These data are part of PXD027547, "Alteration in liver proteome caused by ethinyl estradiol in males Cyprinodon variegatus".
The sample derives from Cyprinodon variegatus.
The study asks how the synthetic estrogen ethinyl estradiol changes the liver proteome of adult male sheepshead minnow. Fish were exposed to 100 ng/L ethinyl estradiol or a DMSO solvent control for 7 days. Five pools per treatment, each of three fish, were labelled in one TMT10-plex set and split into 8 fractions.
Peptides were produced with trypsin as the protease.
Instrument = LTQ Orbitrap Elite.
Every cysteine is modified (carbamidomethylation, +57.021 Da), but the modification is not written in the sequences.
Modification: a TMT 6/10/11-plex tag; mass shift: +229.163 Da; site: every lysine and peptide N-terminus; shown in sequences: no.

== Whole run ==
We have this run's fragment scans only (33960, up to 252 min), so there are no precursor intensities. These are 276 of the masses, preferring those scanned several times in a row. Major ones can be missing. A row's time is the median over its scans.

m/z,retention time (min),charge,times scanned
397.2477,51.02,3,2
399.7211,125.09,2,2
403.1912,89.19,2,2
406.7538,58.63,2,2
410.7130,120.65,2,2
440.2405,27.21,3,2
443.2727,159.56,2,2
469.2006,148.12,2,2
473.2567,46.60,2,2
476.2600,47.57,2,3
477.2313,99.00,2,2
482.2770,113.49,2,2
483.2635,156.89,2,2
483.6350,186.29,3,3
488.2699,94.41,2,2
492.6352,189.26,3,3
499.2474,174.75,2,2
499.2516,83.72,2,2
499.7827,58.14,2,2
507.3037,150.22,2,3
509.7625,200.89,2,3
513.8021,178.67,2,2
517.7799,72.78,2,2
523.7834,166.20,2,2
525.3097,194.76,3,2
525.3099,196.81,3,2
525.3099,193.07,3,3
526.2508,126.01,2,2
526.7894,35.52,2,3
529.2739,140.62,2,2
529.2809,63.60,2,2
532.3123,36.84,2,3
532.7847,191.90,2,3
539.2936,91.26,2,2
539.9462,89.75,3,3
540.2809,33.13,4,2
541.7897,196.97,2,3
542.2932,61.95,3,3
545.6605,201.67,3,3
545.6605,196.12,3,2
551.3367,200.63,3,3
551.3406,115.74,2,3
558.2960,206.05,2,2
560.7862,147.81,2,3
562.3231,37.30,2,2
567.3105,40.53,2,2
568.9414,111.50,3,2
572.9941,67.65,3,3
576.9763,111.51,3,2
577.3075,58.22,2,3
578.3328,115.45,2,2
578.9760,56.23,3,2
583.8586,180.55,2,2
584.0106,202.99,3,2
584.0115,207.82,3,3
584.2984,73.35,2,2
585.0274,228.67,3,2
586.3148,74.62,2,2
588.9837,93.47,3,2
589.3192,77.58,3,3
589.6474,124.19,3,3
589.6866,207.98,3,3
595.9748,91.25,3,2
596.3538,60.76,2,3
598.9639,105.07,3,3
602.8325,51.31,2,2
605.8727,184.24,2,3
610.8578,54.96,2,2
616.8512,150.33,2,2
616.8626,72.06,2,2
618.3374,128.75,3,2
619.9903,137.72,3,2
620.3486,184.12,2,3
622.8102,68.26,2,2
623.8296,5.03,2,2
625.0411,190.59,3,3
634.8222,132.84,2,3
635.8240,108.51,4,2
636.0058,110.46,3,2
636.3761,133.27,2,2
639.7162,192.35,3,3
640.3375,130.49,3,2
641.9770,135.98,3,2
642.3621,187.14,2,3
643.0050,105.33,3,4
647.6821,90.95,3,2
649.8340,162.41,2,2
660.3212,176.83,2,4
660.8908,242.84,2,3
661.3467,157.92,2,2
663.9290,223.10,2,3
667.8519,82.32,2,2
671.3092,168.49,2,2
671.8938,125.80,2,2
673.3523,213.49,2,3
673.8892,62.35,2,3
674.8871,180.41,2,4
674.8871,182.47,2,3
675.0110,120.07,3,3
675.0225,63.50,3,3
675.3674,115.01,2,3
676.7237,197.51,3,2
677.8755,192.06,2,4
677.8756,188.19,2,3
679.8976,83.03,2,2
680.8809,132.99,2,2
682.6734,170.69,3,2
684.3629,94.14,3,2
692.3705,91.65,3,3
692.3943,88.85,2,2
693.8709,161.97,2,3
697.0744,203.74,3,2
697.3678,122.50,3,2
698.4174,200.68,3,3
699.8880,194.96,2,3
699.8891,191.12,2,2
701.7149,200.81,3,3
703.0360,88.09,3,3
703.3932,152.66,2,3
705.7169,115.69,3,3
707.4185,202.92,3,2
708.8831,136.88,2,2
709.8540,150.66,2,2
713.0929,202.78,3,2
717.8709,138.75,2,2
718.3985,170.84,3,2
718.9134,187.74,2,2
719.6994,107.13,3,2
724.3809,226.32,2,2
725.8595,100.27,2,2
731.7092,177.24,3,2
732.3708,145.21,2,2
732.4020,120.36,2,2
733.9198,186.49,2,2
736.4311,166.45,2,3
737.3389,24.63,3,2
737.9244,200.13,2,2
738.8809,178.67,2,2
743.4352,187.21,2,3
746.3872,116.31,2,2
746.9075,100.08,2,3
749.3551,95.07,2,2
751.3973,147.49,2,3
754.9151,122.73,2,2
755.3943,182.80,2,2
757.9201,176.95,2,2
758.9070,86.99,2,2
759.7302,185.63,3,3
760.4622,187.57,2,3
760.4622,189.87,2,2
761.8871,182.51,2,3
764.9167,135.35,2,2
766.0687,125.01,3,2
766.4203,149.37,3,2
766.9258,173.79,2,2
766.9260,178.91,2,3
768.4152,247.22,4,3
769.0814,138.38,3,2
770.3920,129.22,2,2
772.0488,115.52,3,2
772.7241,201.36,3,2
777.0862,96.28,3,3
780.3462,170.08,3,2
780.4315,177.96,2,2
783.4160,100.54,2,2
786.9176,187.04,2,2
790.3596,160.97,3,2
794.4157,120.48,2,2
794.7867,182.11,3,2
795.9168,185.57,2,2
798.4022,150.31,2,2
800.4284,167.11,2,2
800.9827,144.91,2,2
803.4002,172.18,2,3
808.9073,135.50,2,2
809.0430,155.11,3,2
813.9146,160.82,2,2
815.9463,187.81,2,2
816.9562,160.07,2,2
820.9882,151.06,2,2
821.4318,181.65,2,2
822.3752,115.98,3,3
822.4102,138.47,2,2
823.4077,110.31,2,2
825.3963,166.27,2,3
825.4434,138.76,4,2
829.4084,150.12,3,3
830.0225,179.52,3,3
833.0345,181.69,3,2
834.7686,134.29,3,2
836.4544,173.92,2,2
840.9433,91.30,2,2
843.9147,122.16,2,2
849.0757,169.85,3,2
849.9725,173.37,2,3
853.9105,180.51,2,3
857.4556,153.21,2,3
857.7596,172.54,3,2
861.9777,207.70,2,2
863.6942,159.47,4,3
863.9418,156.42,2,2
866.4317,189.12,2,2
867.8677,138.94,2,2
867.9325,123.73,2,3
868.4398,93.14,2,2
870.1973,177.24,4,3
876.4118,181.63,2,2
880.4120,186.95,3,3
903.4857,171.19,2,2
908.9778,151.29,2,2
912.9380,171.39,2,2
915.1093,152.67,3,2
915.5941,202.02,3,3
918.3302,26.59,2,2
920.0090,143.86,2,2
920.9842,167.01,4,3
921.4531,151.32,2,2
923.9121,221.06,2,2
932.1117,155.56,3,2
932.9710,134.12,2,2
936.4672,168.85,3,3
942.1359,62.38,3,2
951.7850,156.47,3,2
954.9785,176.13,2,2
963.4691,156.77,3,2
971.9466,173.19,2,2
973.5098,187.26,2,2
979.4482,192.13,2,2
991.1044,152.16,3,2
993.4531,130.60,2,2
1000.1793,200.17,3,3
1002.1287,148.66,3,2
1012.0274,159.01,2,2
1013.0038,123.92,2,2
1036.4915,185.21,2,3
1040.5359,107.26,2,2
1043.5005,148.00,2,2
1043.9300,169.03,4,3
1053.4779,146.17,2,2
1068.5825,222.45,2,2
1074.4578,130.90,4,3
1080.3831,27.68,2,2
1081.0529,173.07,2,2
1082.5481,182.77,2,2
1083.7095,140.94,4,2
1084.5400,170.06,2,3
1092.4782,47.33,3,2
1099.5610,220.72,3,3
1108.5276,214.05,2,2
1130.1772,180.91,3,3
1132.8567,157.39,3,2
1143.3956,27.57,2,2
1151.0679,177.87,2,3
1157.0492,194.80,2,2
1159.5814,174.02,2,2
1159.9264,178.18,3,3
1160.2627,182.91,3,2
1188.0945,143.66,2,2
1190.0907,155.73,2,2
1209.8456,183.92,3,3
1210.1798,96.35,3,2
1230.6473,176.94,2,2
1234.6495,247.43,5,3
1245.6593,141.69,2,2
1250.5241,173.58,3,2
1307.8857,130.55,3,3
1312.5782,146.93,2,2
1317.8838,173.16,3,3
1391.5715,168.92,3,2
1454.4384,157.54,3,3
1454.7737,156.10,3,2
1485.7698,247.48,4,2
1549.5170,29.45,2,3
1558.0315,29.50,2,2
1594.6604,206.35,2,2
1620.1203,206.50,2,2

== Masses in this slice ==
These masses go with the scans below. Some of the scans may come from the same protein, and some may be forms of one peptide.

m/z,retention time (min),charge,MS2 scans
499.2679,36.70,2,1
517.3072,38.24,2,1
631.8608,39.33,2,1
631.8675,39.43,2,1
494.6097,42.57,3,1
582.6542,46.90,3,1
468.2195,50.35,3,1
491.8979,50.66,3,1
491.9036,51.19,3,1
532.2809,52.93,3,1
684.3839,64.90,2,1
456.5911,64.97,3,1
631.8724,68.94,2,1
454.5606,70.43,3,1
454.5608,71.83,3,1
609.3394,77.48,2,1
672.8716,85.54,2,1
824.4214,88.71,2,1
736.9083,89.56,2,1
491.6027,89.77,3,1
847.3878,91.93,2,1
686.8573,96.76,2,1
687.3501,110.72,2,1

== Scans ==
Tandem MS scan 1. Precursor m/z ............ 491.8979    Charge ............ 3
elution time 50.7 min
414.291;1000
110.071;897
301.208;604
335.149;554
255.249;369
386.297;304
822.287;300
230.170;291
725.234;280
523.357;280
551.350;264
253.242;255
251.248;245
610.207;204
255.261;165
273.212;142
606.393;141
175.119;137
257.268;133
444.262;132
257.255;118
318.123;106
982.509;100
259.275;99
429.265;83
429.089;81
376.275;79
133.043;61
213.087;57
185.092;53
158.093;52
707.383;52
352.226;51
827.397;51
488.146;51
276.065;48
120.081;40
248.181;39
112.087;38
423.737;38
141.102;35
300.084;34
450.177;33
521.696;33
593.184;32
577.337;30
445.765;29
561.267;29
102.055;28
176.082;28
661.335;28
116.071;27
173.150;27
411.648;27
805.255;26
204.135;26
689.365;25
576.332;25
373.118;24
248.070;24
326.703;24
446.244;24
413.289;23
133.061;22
Identified fragments: {"Imm-H": 110.071, "Imm-R-NH3": 112.087, "Imm-C(cam)": 133.043, "y(1)-NH3": 158.093, "y(1)": 175.119, "PD-CO internal": 185.092, "PD internal": 213.087, "whole tag": 230.170, "DC-CO internal": 248.070, "a(1)": 273.212, "DC internal": 276.065, "b(1)": 301.208, "y(2)-NH3": 318.123, "b(4)^2": 326.703, "y(2)": 335.149, "PDC internal": 373.118, "a(2)": 386.297, "y(6)^2": 411.648, "b(2)": 414.291, "b(6)-H2O^2": 423.737, "y(3)": 450.177, "PDCD internal": 488.146, "y(8)-H2O^2": 521.696, "a(3)": 523.357, "b(3)": 551.350, "b(8)-H2O^2": 561.267, "y(4)-NH3": 593.184, "y(4)": 610.207, "y(5)": 725.234, "y(6)-NH3": 805.255, "y(6)": 822.287}
Interpretation: ALHTPDCDCR
Probability correct: 99%
Source protein: Betaine-homocysteine methyltransferase (A0A3Q2E172)

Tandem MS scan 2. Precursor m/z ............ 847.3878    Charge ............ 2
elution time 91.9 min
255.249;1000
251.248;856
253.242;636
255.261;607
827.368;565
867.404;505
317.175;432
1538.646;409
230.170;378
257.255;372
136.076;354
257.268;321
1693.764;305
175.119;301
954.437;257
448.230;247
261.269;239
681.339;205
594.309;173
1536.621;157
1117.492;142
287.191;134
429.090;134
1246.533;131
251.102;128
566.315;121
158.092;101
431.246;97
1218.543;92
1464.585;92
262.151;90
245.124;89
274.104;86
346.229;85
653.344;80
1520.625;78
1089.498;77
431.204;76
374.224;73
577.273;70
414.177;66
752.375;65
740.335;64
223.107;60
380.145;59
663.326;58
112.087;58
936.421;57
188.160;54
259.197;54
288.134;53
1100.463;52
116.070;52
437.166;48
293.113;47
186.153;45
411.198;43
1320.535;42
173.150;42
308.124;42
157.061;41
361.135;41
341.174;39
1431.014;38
Identified fragments: {"Imm-R-NH3": 112.087, "Imm-Y": 136.076, "y(1)-NH3": 158.092, "y(1)": 175.119, "whole tag": 230.170, "y(2)-NH3": 245.124, "a(1)": 259.197, "y(2)": 262.151, "SAD internal": 274.104, "b(1)": 287.191, "SGY internal": 308.124, "a(2)": 346.229, "SADS internal": 361.135, "b(2)": 374.224, "SYE internal": 380.145, "y(3)-NH3": 431.204, "b(3)": 431.246, "YSAD internal": 437.166, "y(3)": 448.230, "a(4)": 566.315, "y(4)": 577.273, "b(4)": 594.309, "a(5)": 653.344, "b(5)-H2O": 663.326, "b(5)": 681.339, "y(5)": 740.335, "b(6)": 752.375, "y(6)": 827.368, "b(7)": 867.404, "b(8)-H2O": 936.421, "b(8)": 954.437, "a(9)": 1089.498, "y(9)": 1100.463, "b(9)": 1117.492, "a(10)": 1218.543, "b(10)": 1246.533, "precursor": 1693.764}
Interpretation: GSGYSADSYEWSR
Probability correct: 99%
Source protein: Agmatinase (putative) (A0A3Q2D0F0)

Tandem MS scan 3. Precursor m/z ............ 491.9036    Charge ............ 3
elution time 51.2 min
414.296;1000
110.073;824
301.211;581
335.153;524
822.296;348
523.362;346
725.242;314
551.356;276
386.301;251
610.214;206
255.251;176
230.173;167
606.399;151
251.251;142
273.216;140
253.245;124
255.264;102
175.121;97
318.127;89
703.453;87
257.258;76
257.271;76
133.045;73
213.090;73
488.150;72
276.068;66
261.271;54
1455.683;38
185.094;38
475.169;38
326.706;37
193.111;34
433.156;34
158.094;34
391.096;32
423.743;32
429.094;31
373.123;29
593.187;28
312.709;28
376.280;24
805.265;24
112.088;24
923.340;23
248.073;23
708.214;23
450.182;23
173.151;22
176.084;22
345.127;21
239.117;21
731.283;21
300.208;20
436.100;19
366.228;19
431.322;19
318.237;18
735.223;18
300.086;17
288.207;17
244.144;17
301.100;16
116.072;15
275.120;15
Same precursor as scan 1. Shared peaks include that scan's b(3), b(4)^2, y(1), y(2), y(3), y(4), y(5) and y(6).
Identified fragments: {"Imm-H": 110.073, "Imm-R-NH3": 112.088, "Imm-C(cam)": 133.045, "y(1)-NH3": 158.094, "y(1)": 175.121, "PD-CO internal": 185.094, "PD internal": 213.090, "whole tag": 230.173, "HT internal": 239.117, "DC-CO internal": 248.073, "a(1)": 273.216, "DC internal": 276.068, "b(1)": 301.211, "y(2)-NH3": 318.127, "b(4)^2": 326.706, "y(2)": 335.153, "b(5)-H2O^2": 366.228, "PDC internal": 373.123, "a(2)": 386.301, "DCD internal": 391.096, "b(2)": 414.296, "b(6)-H2O^2": 423.743, "y(3)-NH3": 433.156, "CDC internal": 436.100, "y(3)": 450.182, "PDCD internal": 488.150, "a(3)": 523.362, "b(3)": 551.356, "y(4)-NH3": 593.187, "y(4)": 610.214, "y(5)-NH3": 708.214, "y(5)": 725.242, "y(6)-NH3": 805.265, "y(6)": 822.296, "y(7)": 923.340}
Interpretation: ALHTPDCDCR
Probability correct: 90%
Source protein: Betaine-homocysteine methyltransferase (A0A3Q2E172)

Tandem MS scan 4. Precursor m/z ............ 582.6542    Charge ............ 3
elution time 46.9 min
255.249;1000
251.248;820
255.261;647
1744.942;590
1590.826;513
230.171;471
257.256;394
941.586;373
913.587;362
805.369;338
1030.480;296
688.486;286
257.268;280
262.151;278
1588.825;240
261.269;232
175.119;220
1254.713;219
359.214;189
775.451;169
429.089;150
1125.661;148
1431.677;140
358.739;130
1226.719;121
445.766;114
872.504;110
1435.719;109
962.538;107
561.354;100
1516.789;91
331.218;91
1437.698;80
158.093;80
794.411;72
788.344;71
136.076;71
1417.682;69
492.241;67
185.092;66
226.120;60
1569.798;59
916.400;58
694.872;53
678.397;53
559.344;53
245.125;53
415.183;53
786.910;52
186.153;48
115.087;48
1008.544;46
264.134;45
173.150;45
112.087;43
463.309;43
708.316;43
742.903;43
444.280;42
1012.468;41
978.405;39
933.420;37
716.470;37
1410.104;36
Identified fragments: {"Imm-R-NH3": 112.087, "y(1)-NH3": 158.093, "y(1)": 175.119, "whole tag": 230.171, "y(2)-NH3": 245.125, "y(2)": 262.151, "a(1)": 331.218, "b(2)^2": 358.739, "b(1)": 359.214, "PSET internal": 415.183, "y(4)": 492.241, "y(6)": 708.316, "b(2)": 716.470, "b(9)^2": 742.903, "y(7)-NH3": 788.344, "y(7)": 805.369, "a(4)": 913.587, "y(8)-NH3": 916.400, "y(8)": 933.420, "b(4)": 941.586, "y(9)-H2O": 1012.468, "y(9)": 1030.480, "b(6)": 1125.661, "a(7)": 1226.719, "b(7)": 1254.713}
Interpretation: EKPQPSETESR
Probability correct: 99%
Source protein: Zgc:136439 (A0A3Q2E7J9)

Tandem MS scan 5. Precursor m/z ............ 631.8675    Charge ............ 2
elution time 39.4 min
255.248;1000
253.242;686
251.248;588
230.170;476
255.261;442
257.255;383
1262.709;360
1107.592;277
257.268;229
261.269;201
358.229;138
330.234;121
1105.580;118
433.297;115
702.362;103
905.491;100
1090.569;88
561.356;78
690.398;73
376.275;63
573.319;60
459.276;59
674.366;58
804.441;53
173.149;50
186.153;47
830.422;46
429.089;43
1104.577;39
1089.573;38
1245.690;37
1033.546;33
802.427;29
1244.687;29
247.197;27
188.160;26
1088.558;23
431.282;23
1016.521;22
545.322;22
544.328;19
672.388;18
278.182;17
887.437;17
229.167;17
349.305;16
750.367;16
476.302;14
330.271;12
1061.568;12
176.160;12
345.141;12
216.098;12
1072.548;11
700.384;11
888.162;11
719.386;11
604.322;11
Identified fragments: {"whole tag": 230.170, "a(1)": 330.234, "b(1)": 358.229, "y(1)": 376.275, "a(2)": 431.282, "y(2)": 433.297, "b(2)": 459.276, "y(3)-NH3": 544.328, "a(3)": 545.322, "y(3)": 561.356, "b(3)": 573.319, "y(4)-H2O": 672.388, "a(4)": 674.366, "y(4)": 690.398, "b(4)": 702.362, "a(5)": 802.427, "y(5)": 804.441, "b(5)": 830.422, "b(6)": 887.437, "y(6)": 905.491, "precursor": 1262.709}
Interpretation: QTNEQGK
Probability correct: 90%
Source protein: Heterogeneous nuclear ribonucleoprotein U like 1 (A0A3Q2GG10)

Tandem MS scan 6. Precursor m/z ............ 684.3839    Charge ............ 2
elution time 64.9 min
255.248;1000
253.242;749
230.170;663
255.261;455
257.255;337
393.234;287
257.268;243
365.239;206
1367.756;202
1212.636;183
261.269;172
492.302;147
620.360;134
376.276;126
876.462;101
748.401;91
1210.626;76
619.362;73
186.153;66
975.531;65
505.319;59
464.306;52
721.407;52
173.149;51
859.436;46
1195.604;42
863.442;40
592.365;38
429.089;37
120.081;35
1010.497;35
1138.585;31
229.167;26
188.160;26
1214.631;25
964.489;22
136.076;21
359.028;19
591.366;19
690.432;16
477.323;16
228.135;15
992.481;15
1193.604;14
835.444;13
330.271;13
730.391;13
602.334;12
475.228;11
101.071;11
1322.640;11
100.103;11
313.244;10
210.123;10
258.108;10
Identified fragments: {"Imm-Q": 101.071, "Imm-Y": 136.076, "whole tag": 230.170, "a(1)": 365.239, "y(1)": 376.276, "b(1)": 393.234, "a(2)": 464.306, "b(2)": 492.302, "y(2)": 505.319, "a(3)": 592.365, "y(3)-NH3": 602.334, "y(3)": 619.362, "b(3)": 620.360, "y(4)-H2O": 730.391, "y(4)": 748.401, "y(5)-NH3": 859.436, "b(5)": 863.442, "y(5)": 876.462, "a(6)": 964.489, "y(6)": 975.531, "b(6)": 992.481, "precursor": 1367.756}
Interpretation: YVQENEK
Probability correct: 99%
Source protein: Si:ch211-107o10.3 (A0A3Q2D4U4)

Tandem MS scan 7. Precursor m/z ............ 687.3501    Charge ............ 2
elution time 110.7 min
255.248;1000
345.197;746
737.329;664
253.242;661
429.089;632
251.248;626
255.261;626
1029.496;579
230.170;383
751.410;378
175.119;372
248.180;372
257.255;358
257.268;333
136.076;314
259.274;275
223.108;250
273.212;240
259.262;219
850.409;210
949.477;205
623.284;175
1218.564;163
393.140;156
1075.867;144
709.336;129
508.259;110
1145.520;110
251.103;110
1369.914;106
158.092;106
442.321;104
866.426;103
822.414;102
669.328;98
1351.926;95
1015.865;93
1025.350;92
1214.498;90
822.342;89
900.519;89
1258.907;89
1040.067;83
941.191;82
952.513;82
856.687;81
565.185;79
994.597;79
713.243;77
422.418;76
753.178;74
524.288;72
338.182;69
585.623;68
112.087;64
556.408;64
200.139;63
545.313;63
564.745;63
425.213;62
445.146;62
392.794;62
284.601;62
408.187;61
Identified fragments: {"Imm-R-NH3": 112.087, "Imm-Y": 136.076, "y(1)-NH3": 158.092, "y(1)": 175.119, "whole tag": 230.170, "y(2)": 338.182, "b(1)": 345.197, "YDN internal": 393.140, "y(3)-NH3": 408.187, "y(3)": 425.213, "b(2)": 508.259, "y(4)": 524.288, "b(3)": 623.284, "a(4)": 709.336, "b(4)": 737.329, "y(6)": 751.410, "a(5)": 822.414, "b(5)": 850.409, "y(7)": 866.426, "b(6)": 949.477, "y(8)": 1029.496}
Interpretation: N(deam)YDNLVSYR
Probability correct: 99%
Source protein: Si:ch211-107o10.3 (A0A3Q2D4U4)

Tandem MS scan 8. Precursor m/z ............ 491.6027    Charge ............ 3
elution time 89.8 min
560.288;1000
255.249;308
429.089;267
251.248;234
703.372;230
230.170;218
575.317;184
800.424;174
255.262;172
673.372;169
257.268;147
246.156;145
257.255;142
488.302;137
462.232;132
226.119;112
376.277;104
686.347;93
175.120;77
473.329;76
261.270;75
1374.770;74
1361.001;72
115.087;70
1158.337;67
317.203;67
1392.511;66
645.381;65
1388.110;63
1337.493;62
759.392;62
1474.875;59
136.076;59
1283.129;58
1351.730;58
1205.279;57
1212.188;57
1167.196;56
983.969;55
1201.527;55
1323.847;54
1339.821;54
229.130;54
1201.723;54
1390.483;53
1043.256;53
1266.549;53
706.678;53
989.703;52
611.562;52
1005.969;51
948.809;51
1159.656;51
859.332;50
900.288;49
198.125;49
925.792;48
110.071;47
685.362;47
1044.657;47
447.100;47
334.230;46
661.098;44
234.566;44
Identified fragments: {"y(1)": 175.120, "y(2)-NH3": 229.130, "whole tag": 230.170, "y(2)": 246.156, "b(1)": 317.203, "y(4)": 462.232, "b(3)": 560.288, "y(5)": 575.317, "a(4)": 645.381, "b(4)": 673.372, "y(6)-H2O": 685.362, "y(6)-NH3": 686.347, "y(6)": 703.372, "y(7)": 800.424}
Interpretation: SQDLPQLSEAR
Probability correct: 99%
Source protein: Serine protease 59, putative (A0A3Q2FIF7)

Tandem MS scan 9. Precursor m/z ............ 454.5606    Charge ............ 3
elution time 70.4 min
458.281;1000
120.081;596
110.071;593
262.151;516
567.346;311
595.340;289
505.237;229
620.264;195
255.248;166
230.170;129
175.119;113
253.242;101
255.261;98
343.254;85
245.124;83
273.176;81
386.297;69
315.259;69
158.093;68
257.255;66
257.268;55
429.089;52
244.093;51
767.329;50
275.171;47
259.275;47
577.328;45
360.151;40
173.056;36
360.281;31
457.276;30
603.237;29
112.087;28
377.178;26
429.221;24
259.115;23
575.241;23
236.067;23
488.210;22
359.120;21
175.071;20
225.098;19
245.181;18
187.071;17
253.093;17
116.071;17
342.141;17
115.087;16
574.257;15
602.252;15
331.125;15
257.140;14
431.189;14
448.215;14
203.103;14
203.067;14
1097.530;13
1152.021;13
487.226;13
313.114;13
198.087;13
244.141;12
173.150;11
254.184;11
Identified fragments: {"Imm-H": 110.071, "Imm-R-NH3": 112.087, "Imm-F": 120.081, "y(1)-NH3": 158.093, "N(deam)G internal": 173.056, "DS-CO internal": 175.071, "y(1)": 175.119, "AD internal": 187.071, "DS internal": 203.067, "DH-CO internal": 225.098, "whole tag": 230.170, "N(deam)GA internal": 244.093, "y(2)-H2O": 244.141, "y(2)-NH3": 245.124, "DH internal": 253.093, "y(2)": 262.151, "a(1)": 315.259, "GADS internal": 331.125, "b(1)": 343.254, "N(deam)GAD internal": 359.120, "y(3)-NH3": 360.151, "y(3)": 377.178, "b(5)^2": 429.221, "y(4)-NH3": 431.189, "y(4)": 448.215, "b(2)": 458.281, "y(5)-H2O": 487.226, "y(5)-NH3": 488.210, "y(5)": 505.237, "a(3)": 567.346, "b(3)-H2O": 577.328, "b(3)": 595.340, "y(6)-H2O": 602.252, "y(6)-NH3": 603.237, "y(6)": 620.264, "y(7)": 767.329}
Interpretation: LDHFN(deam)GADSR
Probability correct: 99%
Source protein: Serine protease 59, putative (A0A3Q2FIF7)

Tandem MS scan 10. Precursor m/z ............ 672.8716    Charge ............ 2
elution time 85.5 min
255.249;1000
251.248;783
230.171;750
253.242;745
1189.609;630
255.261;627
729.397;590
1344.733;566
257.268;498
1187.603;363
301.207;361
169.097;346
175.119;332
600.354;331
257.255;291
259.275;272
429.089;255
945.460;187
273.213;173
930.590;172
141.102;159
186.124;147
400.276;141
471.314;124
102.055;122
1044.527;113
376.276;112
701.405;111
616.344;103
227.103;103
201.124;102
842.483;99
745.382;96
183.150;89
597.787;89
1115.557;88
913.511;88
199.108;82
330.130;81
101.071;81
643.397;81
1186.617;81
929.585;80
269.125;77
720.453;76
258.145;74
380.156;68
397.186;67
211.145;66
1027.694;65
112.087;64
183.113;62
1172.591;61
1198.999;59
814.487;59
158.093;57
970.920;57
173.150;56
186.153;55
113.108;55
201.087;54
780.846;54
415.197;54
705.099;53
Identified fragments: {"Imm-Q": 101.071, "Imm-E": 102.055, "Imm-R-NH3": 112.087, "y(1)-NH3": 158.093, "y(1)": 175.119, "whole tag": 230.171, "a(1)": 273.213, "b(1)": 301.207, "AEE internal": 330.130, "b(2)": 400.276, "y(3)-NH3": 415.197, "b(3)": 471.314, "b(4)": 600.354, "y(5)": 616.344, "a(5)": 701.405, "b(5)": 729.397, "y(6)": 745.382, "a(6)": 814.487, "b(6)": 842.483, "b(7)": 913.511, "y(8)": 945.460, "y(9)": 1044.527, "precursor": 1344.733}
Interpretation: AVAEELAQER
Probability correct: 99%
Source protein: Betaine-homocysteine methyltransferase (A0A3Q2E172)

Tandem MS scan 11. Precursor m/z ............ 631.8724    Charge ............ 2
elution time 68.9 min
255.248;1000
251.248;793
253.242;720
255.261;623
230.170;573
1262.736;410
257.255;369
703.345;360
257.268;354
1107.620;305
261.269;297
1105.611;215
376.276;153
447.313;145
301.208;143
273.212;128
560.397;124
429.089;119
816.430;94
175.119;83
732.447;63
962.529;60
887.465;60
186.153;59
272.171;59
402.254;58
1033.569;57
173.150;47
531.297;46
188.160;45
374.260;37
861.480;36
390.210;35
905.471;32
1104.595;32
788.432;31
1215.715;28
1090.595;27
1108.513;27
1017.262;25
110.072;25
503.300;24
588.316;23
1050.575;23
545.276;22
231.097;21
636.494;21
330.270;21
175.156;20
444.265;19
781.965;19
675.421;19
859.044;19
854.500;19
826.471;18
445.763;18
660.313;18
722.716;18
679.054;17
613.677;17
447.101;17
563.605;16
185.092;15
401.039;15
Identified fragments: {"whole tag": 230.170, "a(1)": 273.212, "b(1)": 301.208, "a(2)": 374.260, "y(1)": 376.276, "b(2)": 402.254, "y(2)": 447.313, "a(3)": 503.300, "b(3)": 531.297, "y(3)": 560.397, "b(4)": 588.316, "y(4)": 675.421, "b(5)": 703.345, "y(5)": 732.447, "a(6)": 788.432, "b(6)": 816.430, "y(6)": 861.480, "b(7)": 887.465, "y(7)": 962.529, "precursor": 1262.736}
Interpretation: ATEGDIAK
Probability correct: 99%
Source protein: Heterogeneous nuclear ribonucleoprotein H3 (A0A3Q2CSN9)

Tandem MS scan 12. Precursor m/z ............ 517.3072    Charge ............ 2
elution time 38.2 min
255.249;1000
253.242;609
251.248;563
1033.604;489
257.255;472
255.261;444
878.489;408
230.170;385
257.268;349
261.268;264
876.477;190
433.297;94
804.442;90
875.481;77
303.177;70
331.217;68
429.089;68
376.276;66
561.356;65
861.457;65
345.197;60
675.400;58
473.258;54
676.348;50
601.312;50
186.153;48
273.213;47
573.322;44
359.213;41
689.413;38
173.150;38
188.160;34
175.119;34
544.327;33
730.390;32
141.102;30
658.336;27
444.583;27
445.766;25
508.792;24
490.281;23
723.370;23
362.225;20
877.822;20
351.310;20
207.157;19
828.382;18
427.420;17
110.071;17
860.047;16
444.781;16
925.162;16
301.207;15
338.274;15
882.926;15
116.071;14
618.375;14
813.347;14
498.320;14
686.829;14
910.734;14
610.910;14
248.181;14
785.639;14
Identified fragments: {"whole tag": 230.170, "b(1)": 345.197, "y(1)": 376.276, "y(2)": 433.297, "b(3)": 473.258, "precursor-NH3^2": 508.792, "y(4)-NH3": 544.327, "y(4)": 561.356, "a(5)": 573.322, "b(5)": 601.312, "b(6)": 658.336, "y(6)": 689.413, "precursor": 1033.604}
Interpretation: DGAAGGK
Probability correct: 30%
Runners-up: something else (70%)
Source protein: MORC family CW-type zinc finger 3a (A0A3Q2CT21), if the peptide is right

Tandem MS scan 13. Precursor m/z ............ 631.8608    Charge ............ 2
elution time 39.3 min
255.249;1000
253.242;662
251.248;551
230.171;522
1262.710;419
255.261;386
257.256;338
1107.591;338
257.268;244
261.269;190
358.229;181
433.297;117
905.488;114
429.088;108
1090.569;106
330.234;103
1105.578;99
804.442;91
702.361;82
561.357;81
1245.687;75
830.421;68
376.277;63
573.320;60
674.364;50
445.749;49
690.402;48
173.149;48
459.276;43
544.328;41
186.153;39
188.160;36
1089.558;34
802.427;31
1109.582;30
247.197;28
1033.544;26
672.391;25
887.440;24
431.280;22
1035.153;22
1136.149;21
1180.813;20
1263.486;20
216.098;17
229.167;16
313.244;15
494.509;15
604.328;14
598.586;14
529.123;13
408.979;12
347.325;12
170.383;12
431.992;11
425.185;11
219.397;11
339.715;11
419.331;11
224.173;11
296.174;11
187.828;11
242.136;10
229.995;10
The same precursor as scan 5 and at about the same time. Shared peaks include that scan's b(5), b(6), y(1), y(2), y(3), y(4), y(5) and y(6).
Identified fragments: {"whole tag": 230.171, "a(1)": 330.234, "b(1)": 358.229, "y(1)": 376.277, "a(2)": 431.280, "y(2)": 433.297, "b(2)": 459.276, "y(3)-NH3": 544.328, "y(3)": 561.357, "b(3)": 573.320, "y(4)-H2O": 672.391, "a(4)": 674.364, "y(4)": 690.402, "b(4)": 702.361, "a(5)": 802.427, "y(5)": 804.442, "b(5)": 830.421, "b(6)": 887.440, "y(6)": 905.488, "precursor": 1262.710}
Interpretation: QTNEQGK
Probability correct: 99%
Source protein: Heterogeneous nuclear ribonucleoprotein U like 1 (A0A3Q2GG10)

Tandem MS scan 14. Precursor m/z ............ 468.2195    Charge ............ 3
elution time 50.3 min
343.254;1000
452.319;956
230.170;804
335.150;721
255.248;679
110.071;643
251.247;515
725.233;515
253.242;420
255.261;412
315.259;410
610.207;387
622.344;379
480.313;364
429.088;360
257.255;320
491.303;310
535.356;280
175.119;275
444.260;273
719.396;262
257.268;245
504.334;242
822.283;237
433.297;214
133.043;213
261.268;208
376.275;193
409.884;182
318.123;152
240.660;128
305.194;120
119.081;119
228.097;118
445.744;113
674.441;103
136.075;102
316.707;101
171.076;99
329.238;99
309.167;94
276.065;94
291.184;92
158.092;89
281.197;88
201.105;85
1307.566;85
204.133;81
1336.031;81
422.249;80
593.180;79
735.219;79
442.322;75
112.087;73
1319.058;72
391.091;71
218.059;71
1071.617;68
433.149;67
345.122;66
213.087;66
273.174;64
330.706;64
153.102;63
Against scan 1, the neutral mass is about 71.04 Da lighter. Shared peaks include scan 1's y(1), y(2), y(4), y(5) and y(6). Shifted by that mass, divided by the ion's charge: scan 1's b(2) to 343.254 (b(1) here), b(3) to 480.313 (b(2) here), b(4)^2 to 291.184 (b(3)^2 here).
Identified fragments: {"Imm-H": 110.071, "Imm-R-NH3": 112.087, "Imm-C(cam)": 133.043, "y(1)-NH3": 158.092, "y(1)": 175.119, "PD internal": 213.087, "whole tag": 230.170, "b(2)^2": 240.660, "DC internal": 276.065, "b(3)^2": 291.184, "a(1)": 315.259, "y(2)-NH3": 318.123, "b(4)-H2O^2": 330.706, "y(2)": 335.150, "b(1)": 343.254, "DCD internal": 391.091, "y(3)-NH3": 433.149, "a(2)": 452.319, "b(2)": 480.313, "y(4)-NH3": 593.180, "y(4)": 610.207, "y(5)": 725.233, "y(6)": 822.283}
Interpretation: LHTPDCDCR
Probability correct: 99%
Source protein: Betaine-homocysteine methyltransferase (A0A3Q2E172)

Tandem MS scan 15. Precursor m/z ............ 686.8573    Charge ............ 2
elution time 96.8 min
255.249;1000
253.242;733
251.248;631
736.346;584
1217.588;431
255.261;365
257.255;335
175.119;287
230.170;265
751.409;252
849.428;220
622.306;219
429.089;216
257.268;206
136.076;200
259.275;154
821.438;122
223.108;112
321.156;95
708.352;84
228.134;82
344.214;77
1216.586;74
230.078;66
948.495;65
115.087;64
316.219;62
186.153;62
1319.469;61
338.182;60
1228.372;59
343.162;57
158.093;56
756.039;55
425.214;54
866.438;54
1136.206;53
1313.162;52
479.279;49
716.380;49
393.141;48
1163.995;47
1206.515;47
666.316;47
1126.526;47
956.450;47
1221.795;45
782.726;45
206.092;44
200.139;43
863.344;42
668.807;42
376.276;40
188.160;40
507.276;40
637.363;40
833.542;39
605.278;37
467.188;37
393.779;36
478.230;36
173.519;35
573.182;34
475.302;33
Relative to scan 7, the neutral mass is about 0.99 Da lighter. Shared peaks include scan 7's y(1), y(2), y(3), y(6) and y(7). Shifted by that mass: scan 7's b(1) to 344.214, b(2) to 507.276, b(3) to 622.306, b(4) to 736.346, b(5) to 849.428.
Identified fragments: {"Imm-Y": 136.076, "y(1)-NH3": 158.093, "y(1)": 175.119, "whole tag": 230.170, "a(1)": 316.219, "y(2)-NH3": 321.156, "y(2)": 338.182, "DNL internal": 343.162, "b(1)": 344.214, "YDN internal": 393.141, "y(3)": 425.214, "a(2)": 479.279, "b(2)": 507.276, "b(3)-NH3": 605.278, "b(3)": 622.306, "y(5)": 637.363, "a(4)": 708.352, "b(4)": 736.346, "y(6)": 751.409, "a(5)": 821.438, "b(5)": 849.428, "y(7)": 866.438, "b(6)": 948.495}
Interpretation: NYDNLVSYR
Probability correct: 99%
Source protein: Si:ch211-107o10.3 (A0A3Q2D4U4)

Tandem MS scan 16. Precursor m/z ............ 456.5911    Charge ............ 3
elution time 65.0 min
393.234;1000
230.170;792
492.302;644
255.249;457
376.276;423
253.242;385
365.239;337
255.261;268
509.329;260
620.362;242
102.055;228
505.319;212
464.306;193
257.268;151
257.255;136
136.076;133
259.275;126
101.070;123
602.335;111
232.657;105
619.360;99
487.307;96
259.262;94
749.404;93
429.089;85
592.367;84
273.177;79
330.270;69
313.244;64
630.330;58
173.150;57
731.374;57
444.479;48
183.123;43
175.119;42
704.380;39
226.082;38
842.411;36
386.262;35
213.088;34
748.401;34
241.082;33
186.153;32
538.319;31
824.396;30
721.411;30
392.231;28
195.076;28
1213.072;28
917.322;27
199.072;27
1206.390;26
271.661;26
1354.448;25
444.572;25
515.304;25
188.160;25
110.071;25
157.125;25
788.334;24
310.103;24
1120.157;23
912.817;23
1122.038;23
Same neutral mass as scan 6, in a different charge state and at about the same time. Recurring here: that scan's b(1), b(2), b(3), y(1), y(2), y(3) and y(4).
Identified fragments: {"Imm-Q": 101.070, "Imm-E": 102.055, "Imm-Y": 136.076, "whole tag": 230.170, "a(1)": 365.239, "y(1)": 376.276, "b(1)": 393.234, "a(2)": 464.306, "y(2)-H2O": 487.307, "b(2)": 492.302, "y(2)": 505.319, "a(3)": 592.367, "y(3)-NH3": 602.335, "y(3)": 619.360, "b(3)": 620.362, "a(4)": 721.411, "y(4)-NH3": 731.374, "y(4)": 748.401, "b(4)": 749.404}
Interpretation: YVQENEK
Probability correct: 99%
Source protein: Si:ch211-107o10.3 (A0A3Q2D4U4)

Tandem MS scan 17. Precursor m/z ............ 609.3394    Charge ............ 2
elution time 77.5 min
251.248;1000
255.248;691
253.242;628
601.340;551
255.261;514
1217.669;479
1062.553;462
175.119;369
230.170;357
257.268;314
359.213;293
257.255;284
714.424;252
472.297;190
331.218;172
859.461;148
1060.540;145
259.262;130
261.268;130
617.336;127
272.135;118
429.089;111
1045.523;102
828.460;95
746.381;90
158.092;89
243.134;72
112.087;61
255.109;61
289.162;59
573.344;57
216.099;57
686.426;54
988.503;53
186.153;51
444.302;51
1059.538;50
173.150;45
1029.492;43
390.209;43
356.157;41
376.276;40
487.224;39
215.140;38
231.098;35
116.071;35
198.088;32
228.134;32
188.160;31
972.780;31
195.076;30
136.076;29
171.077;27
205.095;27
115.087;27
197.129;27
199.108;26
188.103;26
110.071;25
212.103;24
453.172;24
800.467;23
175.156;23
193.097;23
Identified fragments: {"Imm-R-NH3": 112.087, "y(1)-NH3": 158.092, "y(1)": 175.119, "whole tag": 230.170, "y(2)-NH3": 272.135, "y(2)": 289.162, "a(1)": 331.218, "b(1)": 359.213, "y(3)": 390.209, "a(2)": 444.302, "b(2)": 472.297, "y(4)-NH3": 487.224, "a(3)": 573.344, "b(3)": 601.340, "y(5)": 617.336, "a(4)": 686.426, "b(4)": 714.424, "y(6)": 746.381, "a(5)": 800.467, "b(5)": 828.460, "y(7)": 859.461, "precursor": 1217.669}
Interpretation: EIELNTNR
Probability correct: 90%
Source protein: Nuclear protein 1a (A0A3Q2FVS1)

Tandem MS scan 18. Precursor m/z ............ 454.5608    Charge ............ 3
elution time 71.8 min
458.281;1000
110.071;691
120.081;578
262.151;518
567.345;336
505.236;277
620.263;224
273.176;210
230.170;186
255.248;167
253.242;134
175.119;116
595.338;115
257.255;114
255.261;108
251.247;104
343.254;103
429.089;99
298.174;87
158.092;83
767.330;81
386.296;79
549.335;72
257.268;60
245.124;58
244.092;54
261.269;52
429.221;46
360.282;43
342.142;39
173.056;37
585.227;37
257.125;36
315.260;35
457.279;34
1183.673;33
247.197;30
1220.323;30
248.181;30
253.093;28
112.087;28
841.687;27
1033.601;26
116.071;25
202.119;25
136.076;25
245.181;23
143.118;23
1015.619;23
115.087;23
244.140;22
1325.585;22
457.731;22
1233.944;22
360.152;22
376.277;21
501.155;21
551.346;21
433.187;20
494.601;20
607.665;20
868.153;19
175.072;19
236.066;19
Same precursor as scan 9. Recurring here: that scan's b(2), b(3), b(5)^2, y(1), y(2), y(5), y(6) and y(7).
Identified fragments: {"Imm-H": 110.071, "Imm-R-NH3": 112.087, "Imm-F": 120.081, "y(1)-NH3": 158.092, "N(deam)G internal": 173.056, "y(1)": 175.119, "whole tag": 230.170, "N(deam)GA internal": 244.092, "y(2)-H2O": 244.140, "y(2)-NH3": 245.124, "DH internal": 253.093, "y(2)": 262.151, "b(3)^2": 298.174, "a(1)": 315.260, "b(1)": 343.254, "y(3)-NH3": 360.152, "b(5)^2": 429.221, "b(6)^2": 457.731, "b(2)": 458.281, "y(5)": 505.236, "a(3)": 567.345, "b(3)": 595.338, "y(6)": 620.263, "y(7)": 767.330}
Interpretation: LDHFN(deam)GADSR
Probability correct: 99%
Source protein: Serine protease 59, putative (A0A3Q2FIF7)

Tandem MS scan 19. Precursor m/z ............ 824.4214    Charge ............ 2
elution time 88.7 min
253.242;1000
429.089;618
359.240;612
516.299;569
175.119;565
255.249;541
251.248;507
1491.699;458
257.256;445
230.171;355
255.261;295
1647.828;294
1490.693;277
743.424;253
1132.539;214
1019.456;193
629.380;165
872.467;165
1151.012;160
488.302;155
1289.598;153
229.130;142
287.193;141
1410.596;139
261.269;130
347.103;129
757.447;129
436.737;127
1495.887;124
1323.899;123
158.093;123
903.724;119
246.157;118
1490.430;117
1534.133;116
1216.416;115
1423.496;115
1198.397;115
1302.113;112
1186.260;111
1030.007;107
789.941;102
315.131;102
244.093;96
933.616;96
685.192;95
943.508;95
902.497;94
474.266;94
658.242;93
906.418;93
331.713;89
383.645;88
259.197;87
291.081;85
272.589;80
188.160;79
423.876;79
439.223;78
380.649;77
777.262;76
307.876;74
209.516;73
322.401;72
Identified fragments: {"y(1)-NH3": 158.093, "y(1)": 175.119, "y(2)-NH3": 229.130, "whole tag": 230.171, "y(2)": 246.157, "a(1)": 259.197, "b(1)": 287.193, "NEA internal": 315.131, "ACD internal": 347.103, "y(3)": 359.240, "y(4)": 474.266, "a(3)": 488.302, "b(3)": 516.299, "b(4)": 629.380, "b(5)": 743.424, "b(6)": 872.467, "b(7)": 943.508, "y(9)": 1019.456, "y(10)": 1132.539, "b(10)": 1289.598, "precursor": 1647.828}
Interpretation: GTQINEAACDLAR
Probability correct: 99%
Source protein: Betaine-homocysteine methyltransferase (A0A3Q2E172)

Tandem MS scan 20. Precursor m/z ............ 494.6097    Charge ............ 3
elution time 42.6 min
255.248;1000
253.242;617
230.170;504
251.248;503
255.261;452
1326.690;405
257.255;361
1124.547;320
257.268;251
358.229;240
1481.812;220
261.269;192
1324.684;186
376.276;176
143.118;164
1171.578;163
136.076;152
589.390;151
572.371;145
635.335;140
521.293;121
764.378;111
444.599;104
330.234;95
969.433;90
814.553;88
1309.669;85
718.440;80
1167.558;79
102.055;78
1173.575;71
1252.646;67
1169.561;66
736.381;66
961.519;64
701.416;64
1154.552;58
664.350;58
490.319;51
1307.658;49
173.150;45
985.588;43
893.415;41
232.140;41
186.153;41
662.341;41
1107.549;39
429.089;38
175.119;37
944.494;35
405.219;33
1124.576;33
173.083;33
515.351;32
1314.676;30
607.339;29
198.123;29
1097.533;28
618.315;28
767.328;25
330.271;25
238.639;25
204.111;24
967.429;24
Identified fragments: {"Imm-E": 102.055, "Imm-Y": 136.076, "whole tag": 230.170, "a(1)": 330.234, "b(1)": 358.229, "y(1)": 376.276, "y(2)-NH3": 515.351, "b(2)": 521.293, "y(3)-NH3": 572.371, "y(3)": 589.390, "a(3)": 607.339, "b(3)-NH3": 618.315, "b(3)": 635.335, "y(4)-NH3": 701.416, "y(4)": 718.440, "a(4)": 736.381, "b(4)": 764.378, "b(5)": 893.415, "y(6)-NH3": 944.494, "y(6)": 961.519, "y(7)-NH3": 1107.549, "y(7)": 1124.576, "precursor": 1481.812}
Interpretation: QYNEEGRK
Probability correct: 99%
Source protein: Heterogeneous nuclear ribonucleoprotein U like 1 (A0A3Q2GG10)

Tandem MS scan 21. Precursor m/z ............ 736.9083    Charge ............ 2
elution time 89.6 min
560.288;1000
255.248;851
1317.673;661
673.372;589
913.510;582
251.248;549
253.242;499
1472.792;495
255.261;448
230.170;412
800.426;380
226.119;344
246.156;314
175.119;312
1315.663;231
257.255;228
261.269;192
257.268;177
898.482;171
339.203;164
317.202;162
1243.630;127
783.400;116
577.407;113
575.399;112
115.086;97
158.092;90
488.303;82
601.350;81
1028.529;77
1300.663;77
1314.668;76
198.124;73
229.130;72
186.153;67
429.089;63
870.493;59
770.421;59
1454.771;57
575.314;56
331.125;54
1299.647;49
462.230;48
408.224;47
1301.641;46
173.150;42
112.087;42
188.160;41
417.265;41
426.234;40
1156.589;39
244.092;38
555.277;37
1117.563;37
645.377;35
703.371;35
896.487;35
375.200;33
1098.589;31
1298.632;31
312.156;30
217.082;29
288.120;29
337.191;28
The same neutral mass as scan 8, at another charge and at about the same time. Recurring here: scan 8's b(3), b(4), y(1), y(2), y(4), y(5), y(6) and y(7).
Identified fragments: {"Imm-R-NH3": 112.087, "y(1)-NH3": 158.092, "y(1)": 175.119, "y(2)-NH3": 229.130, "whole tag": 230.170, "y(2)": 246.156, "SEA internal": 288.120, "b(1)": 317.202, "LPQ internal": 339.203, "y(3)": 375.200, "a(2)": 417.265, "PQLS internal": 426.234, "y(4)": 462.230, "PQLSE internal": 555.277, "b(3)": 560.288, "y(5)": 575.314, "a(4)": 645.377, "b(4)": 673.372, "y(6)": 703.371, "b(5)": 770.421, "y(7)-NH3": 783.400, "y(7)": 800.426, "a(6)": 870.493, "y(8)-NH3": 896.487, "b(6)": 898.482, "y(8)": 913.510, "y(9)": 1028.529, "b(8)": 1098.589, "y(10)": 1156.589, "precursor": 1472.792}
Interpretation: SQDLPQLSEAR
Probability correct: 90%
Source protein: Serine protease 59, putative (A0A3Q2FIF7)

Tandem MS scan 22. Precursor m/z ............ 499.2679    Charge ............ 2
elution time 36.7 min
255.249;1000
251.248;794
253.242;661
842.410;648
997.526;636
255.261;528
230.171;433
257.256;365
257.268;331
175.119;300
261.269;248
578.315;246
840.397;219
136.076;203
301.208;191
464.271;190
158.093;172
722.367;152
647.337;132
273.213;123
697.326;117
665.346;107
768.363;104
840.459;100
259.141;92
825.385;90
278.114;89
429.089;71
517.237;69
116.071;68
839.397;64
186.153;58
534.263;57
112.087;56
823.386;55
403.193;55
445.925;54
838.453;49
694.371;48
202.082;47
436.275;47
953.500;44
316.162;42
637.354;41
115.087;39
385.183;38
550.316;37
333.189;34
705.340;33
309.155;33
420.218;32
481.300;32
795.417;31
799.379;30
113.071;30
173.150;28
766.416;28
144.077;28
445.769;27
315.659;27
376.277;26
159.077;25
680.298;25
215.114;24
Identified fragments: {"Imm-R-NH3": 112.087, "Imm-Y": 136.076, "y(1)-NH3": 158.093, "y(1)": 175.119, "whole tag": 230.171, "y(2)-NH3": 259.141, "a(1)": 273.213, "b(1)": 301.208, "y(3)-NH3": 316.162, "y(3)": 333.189, "y(4)-NH3": 403.193, "y(4)": 420.218, "a(2)": 436.275, "b(2)": 464.271, "y(5)-NH3": 517.237, "y(5)": 534.263, "a(3)": 550.316, "b(3)": 578.315, "a(4)": 637.354, "b(4)-H2O": 647.337, "b(4)": 665.346, "y(6)-NH3": 680.298, "a(5)": 694.371, "y(6)": 697.326, "b(5)-NH3": 705.340, "b(5)": 722.367, "precursor": 997.526}
Interpretation: AYNSGTR
Probability correct: 99%
Source protein: Agmatinase (putative) (A0A3Q2D0F0)

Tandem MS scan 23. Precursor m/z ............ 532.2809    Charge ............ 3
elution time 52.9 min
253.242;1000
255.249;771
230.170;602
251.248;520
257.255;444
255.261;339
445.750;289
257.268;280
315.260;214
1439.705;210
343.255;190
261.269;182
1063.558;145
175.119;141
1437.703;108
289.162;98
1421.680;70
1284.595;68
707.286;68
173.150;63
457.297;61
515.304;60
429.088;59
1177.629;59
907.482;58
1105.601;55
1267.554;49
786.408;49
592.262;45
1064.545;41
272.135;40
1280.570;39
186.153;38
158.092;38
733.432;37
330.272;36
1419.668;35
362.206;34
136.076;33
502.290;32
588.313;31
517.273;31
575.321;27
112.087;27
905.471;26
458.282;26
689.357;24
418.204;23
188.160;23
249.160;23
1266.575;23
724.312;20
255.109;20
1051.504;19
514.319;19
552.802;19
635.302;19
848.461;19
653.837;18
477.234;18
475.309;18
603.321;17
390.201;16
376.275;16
Identified fragments: {"Imm-R-NH3": 112.087, "y(1)-NH3": 158.092, "y(1)": 175.119, "whole tag": 230.170, "y(2)-NH3": 272.135, "y(2)": 289.162, "a(1)": 362.206, "b(1)": 390.201, "y(3)": 418.204, "b(2)": 477.234, "y(6)^2": 502.290, "b(3)": 592.262, "y(8)^2": 603.321, "b(7)^2": 653.837, "b(4)": 707.286, "b(5)": 1064.545, "b(6)": 1177.629}
Interpretation: CSDDKLENR
Probability correct: 90%
Source protein: Betaine-homocysteine methyltransferase (A0A3Q2E172)

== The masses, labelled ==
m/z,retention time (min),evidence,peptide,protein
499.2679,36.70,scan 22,AYNSGTR,Agmatinase (putative) (A0A3Q2D0F0)
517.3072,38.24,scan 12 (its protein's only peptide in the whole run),DGAAGGK (only a guess),"MORC family CW-type zinc finger 3a (A0A3Q2CT21), if the peptide is right (rests on one peptide)"
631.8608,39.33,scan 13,QTNEQGK,Heterogeneous nuclear ribonucleoprotein U like 1 (A0A3Q2GG10)
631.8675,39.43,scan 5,QTNEQGK,Heterogeneous nuclear ribonucleoprotein U like 1 (A0A3Q2GG10)
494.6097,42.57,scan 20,QYNEEGRK,Heterogeneous nuclear ribonucleoprotein U like 1 (A0A3Q2GG10)
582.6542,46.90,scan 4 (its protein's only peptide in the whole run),EKPQPSETESR,Zgc:136439 (A0A3Q2E7J9) (rests on one peptide)
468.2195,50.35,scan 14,LHTPDCDCR,Betaine-homocysteine methyltransferase (A0A3Q2E172)
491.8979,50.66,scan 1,ALHTPDCDCR,Betaine-homocysteine methyltransferase (A0A3Q2E172)
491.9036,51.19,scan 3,ALHTPDCDCR,Betaine-homocysteine methyltransferase (A0A3Q2E172)
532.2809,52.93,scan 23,CSDDKLENR,Betaine-homocysteine methyltransferase (A0A3Q2E172)
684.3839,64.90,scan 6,YVQENEK,Si:ch211-107o10.3 (A0A3Q2D4U4)
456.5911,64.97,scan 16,YVQENEK,Si:ch211-107o10.3 (A0A3Q2D4U4)
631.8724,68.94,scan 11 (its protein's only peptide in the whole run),ATEGDIAK,Heterogeneous nuclear ribonucleoprotein H3 (A0A3Q2CSN9) (rests on one peptide)
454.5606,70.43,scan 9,LDHFN(deam)GADSR,"Serine protease 59, putative (A0A3Q2FIF7)"
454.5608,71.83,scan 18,LDHFN(deam)GADSR,"Serine protease 59, putative (A0A3Q2FIF7)"
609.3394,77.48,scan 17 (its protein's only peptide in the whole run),EIELNTNR,Nuclear protein 1a (A0A3Q2FVS1) (rests on one peptide)
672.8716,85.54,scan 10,AVAEELAQER,Betaine-homocysteine methyltransferase (A0A3Q2E172)
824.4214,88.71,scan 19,GTQINEAACDLAR,Betaine-homocysteine methyltransferase (A0A3Q2E172)
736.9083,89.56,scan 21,SQDLPQLSEAR,"Serine protease 59, putative (A0A3Q2FIF7)"
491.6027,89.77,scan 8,SQDLPQLSEAR,"Serine protease 59, putative (A0A3Q2FIF7)"
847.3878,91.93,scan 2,GSGYSADSYEWSR,Agmatinase (putative) (A0A3Q2D0F0)
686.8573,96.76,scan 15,NYDNLVSYR,Si:ch211-107o10.3 (A0A3Q2D4U4)
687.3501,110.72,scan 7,N(deam)YDNLVSYR,Si:ch211-107o10.3 (A0A3Q2D4U4)

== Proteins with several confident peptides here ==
- Scans 1, 3, 10, 14, 19 and 23: 5 peptides of Betaine-homocysteine methyltransferase (A0A3Q2E172). These scans cover residues 85-93, 101-113, 255-264 and 314-323 of its 409 residues.
- Scans 2 and 22: 2 peptides of Agmatinase (putative) (A0A3Q2D0F0). These scans cover residues 113-119 and 233-245 of its 359 residues.
- Scans 5, 13 and 20: 2 peptides of Heterogeneous nuclear ribonucleoprotein U like 1 (A0A3Q2GG10). These scans cover residues 461-467 and 509-516 of its 717 residues.
- Scans 6, 7, 15 and 16: 2 peptides of Si:ch211-107o10.3 (A0A3Q2D4U4). These scans cover residues 44-50 and 126-134 of its 252 residues.
- Scans 8, 9, 18 and 21: 2 peptides of Serine protease 59, putative (A0A3Q2FIF7). These scans cover residues 46-55 and 448-458 of its 471 residues.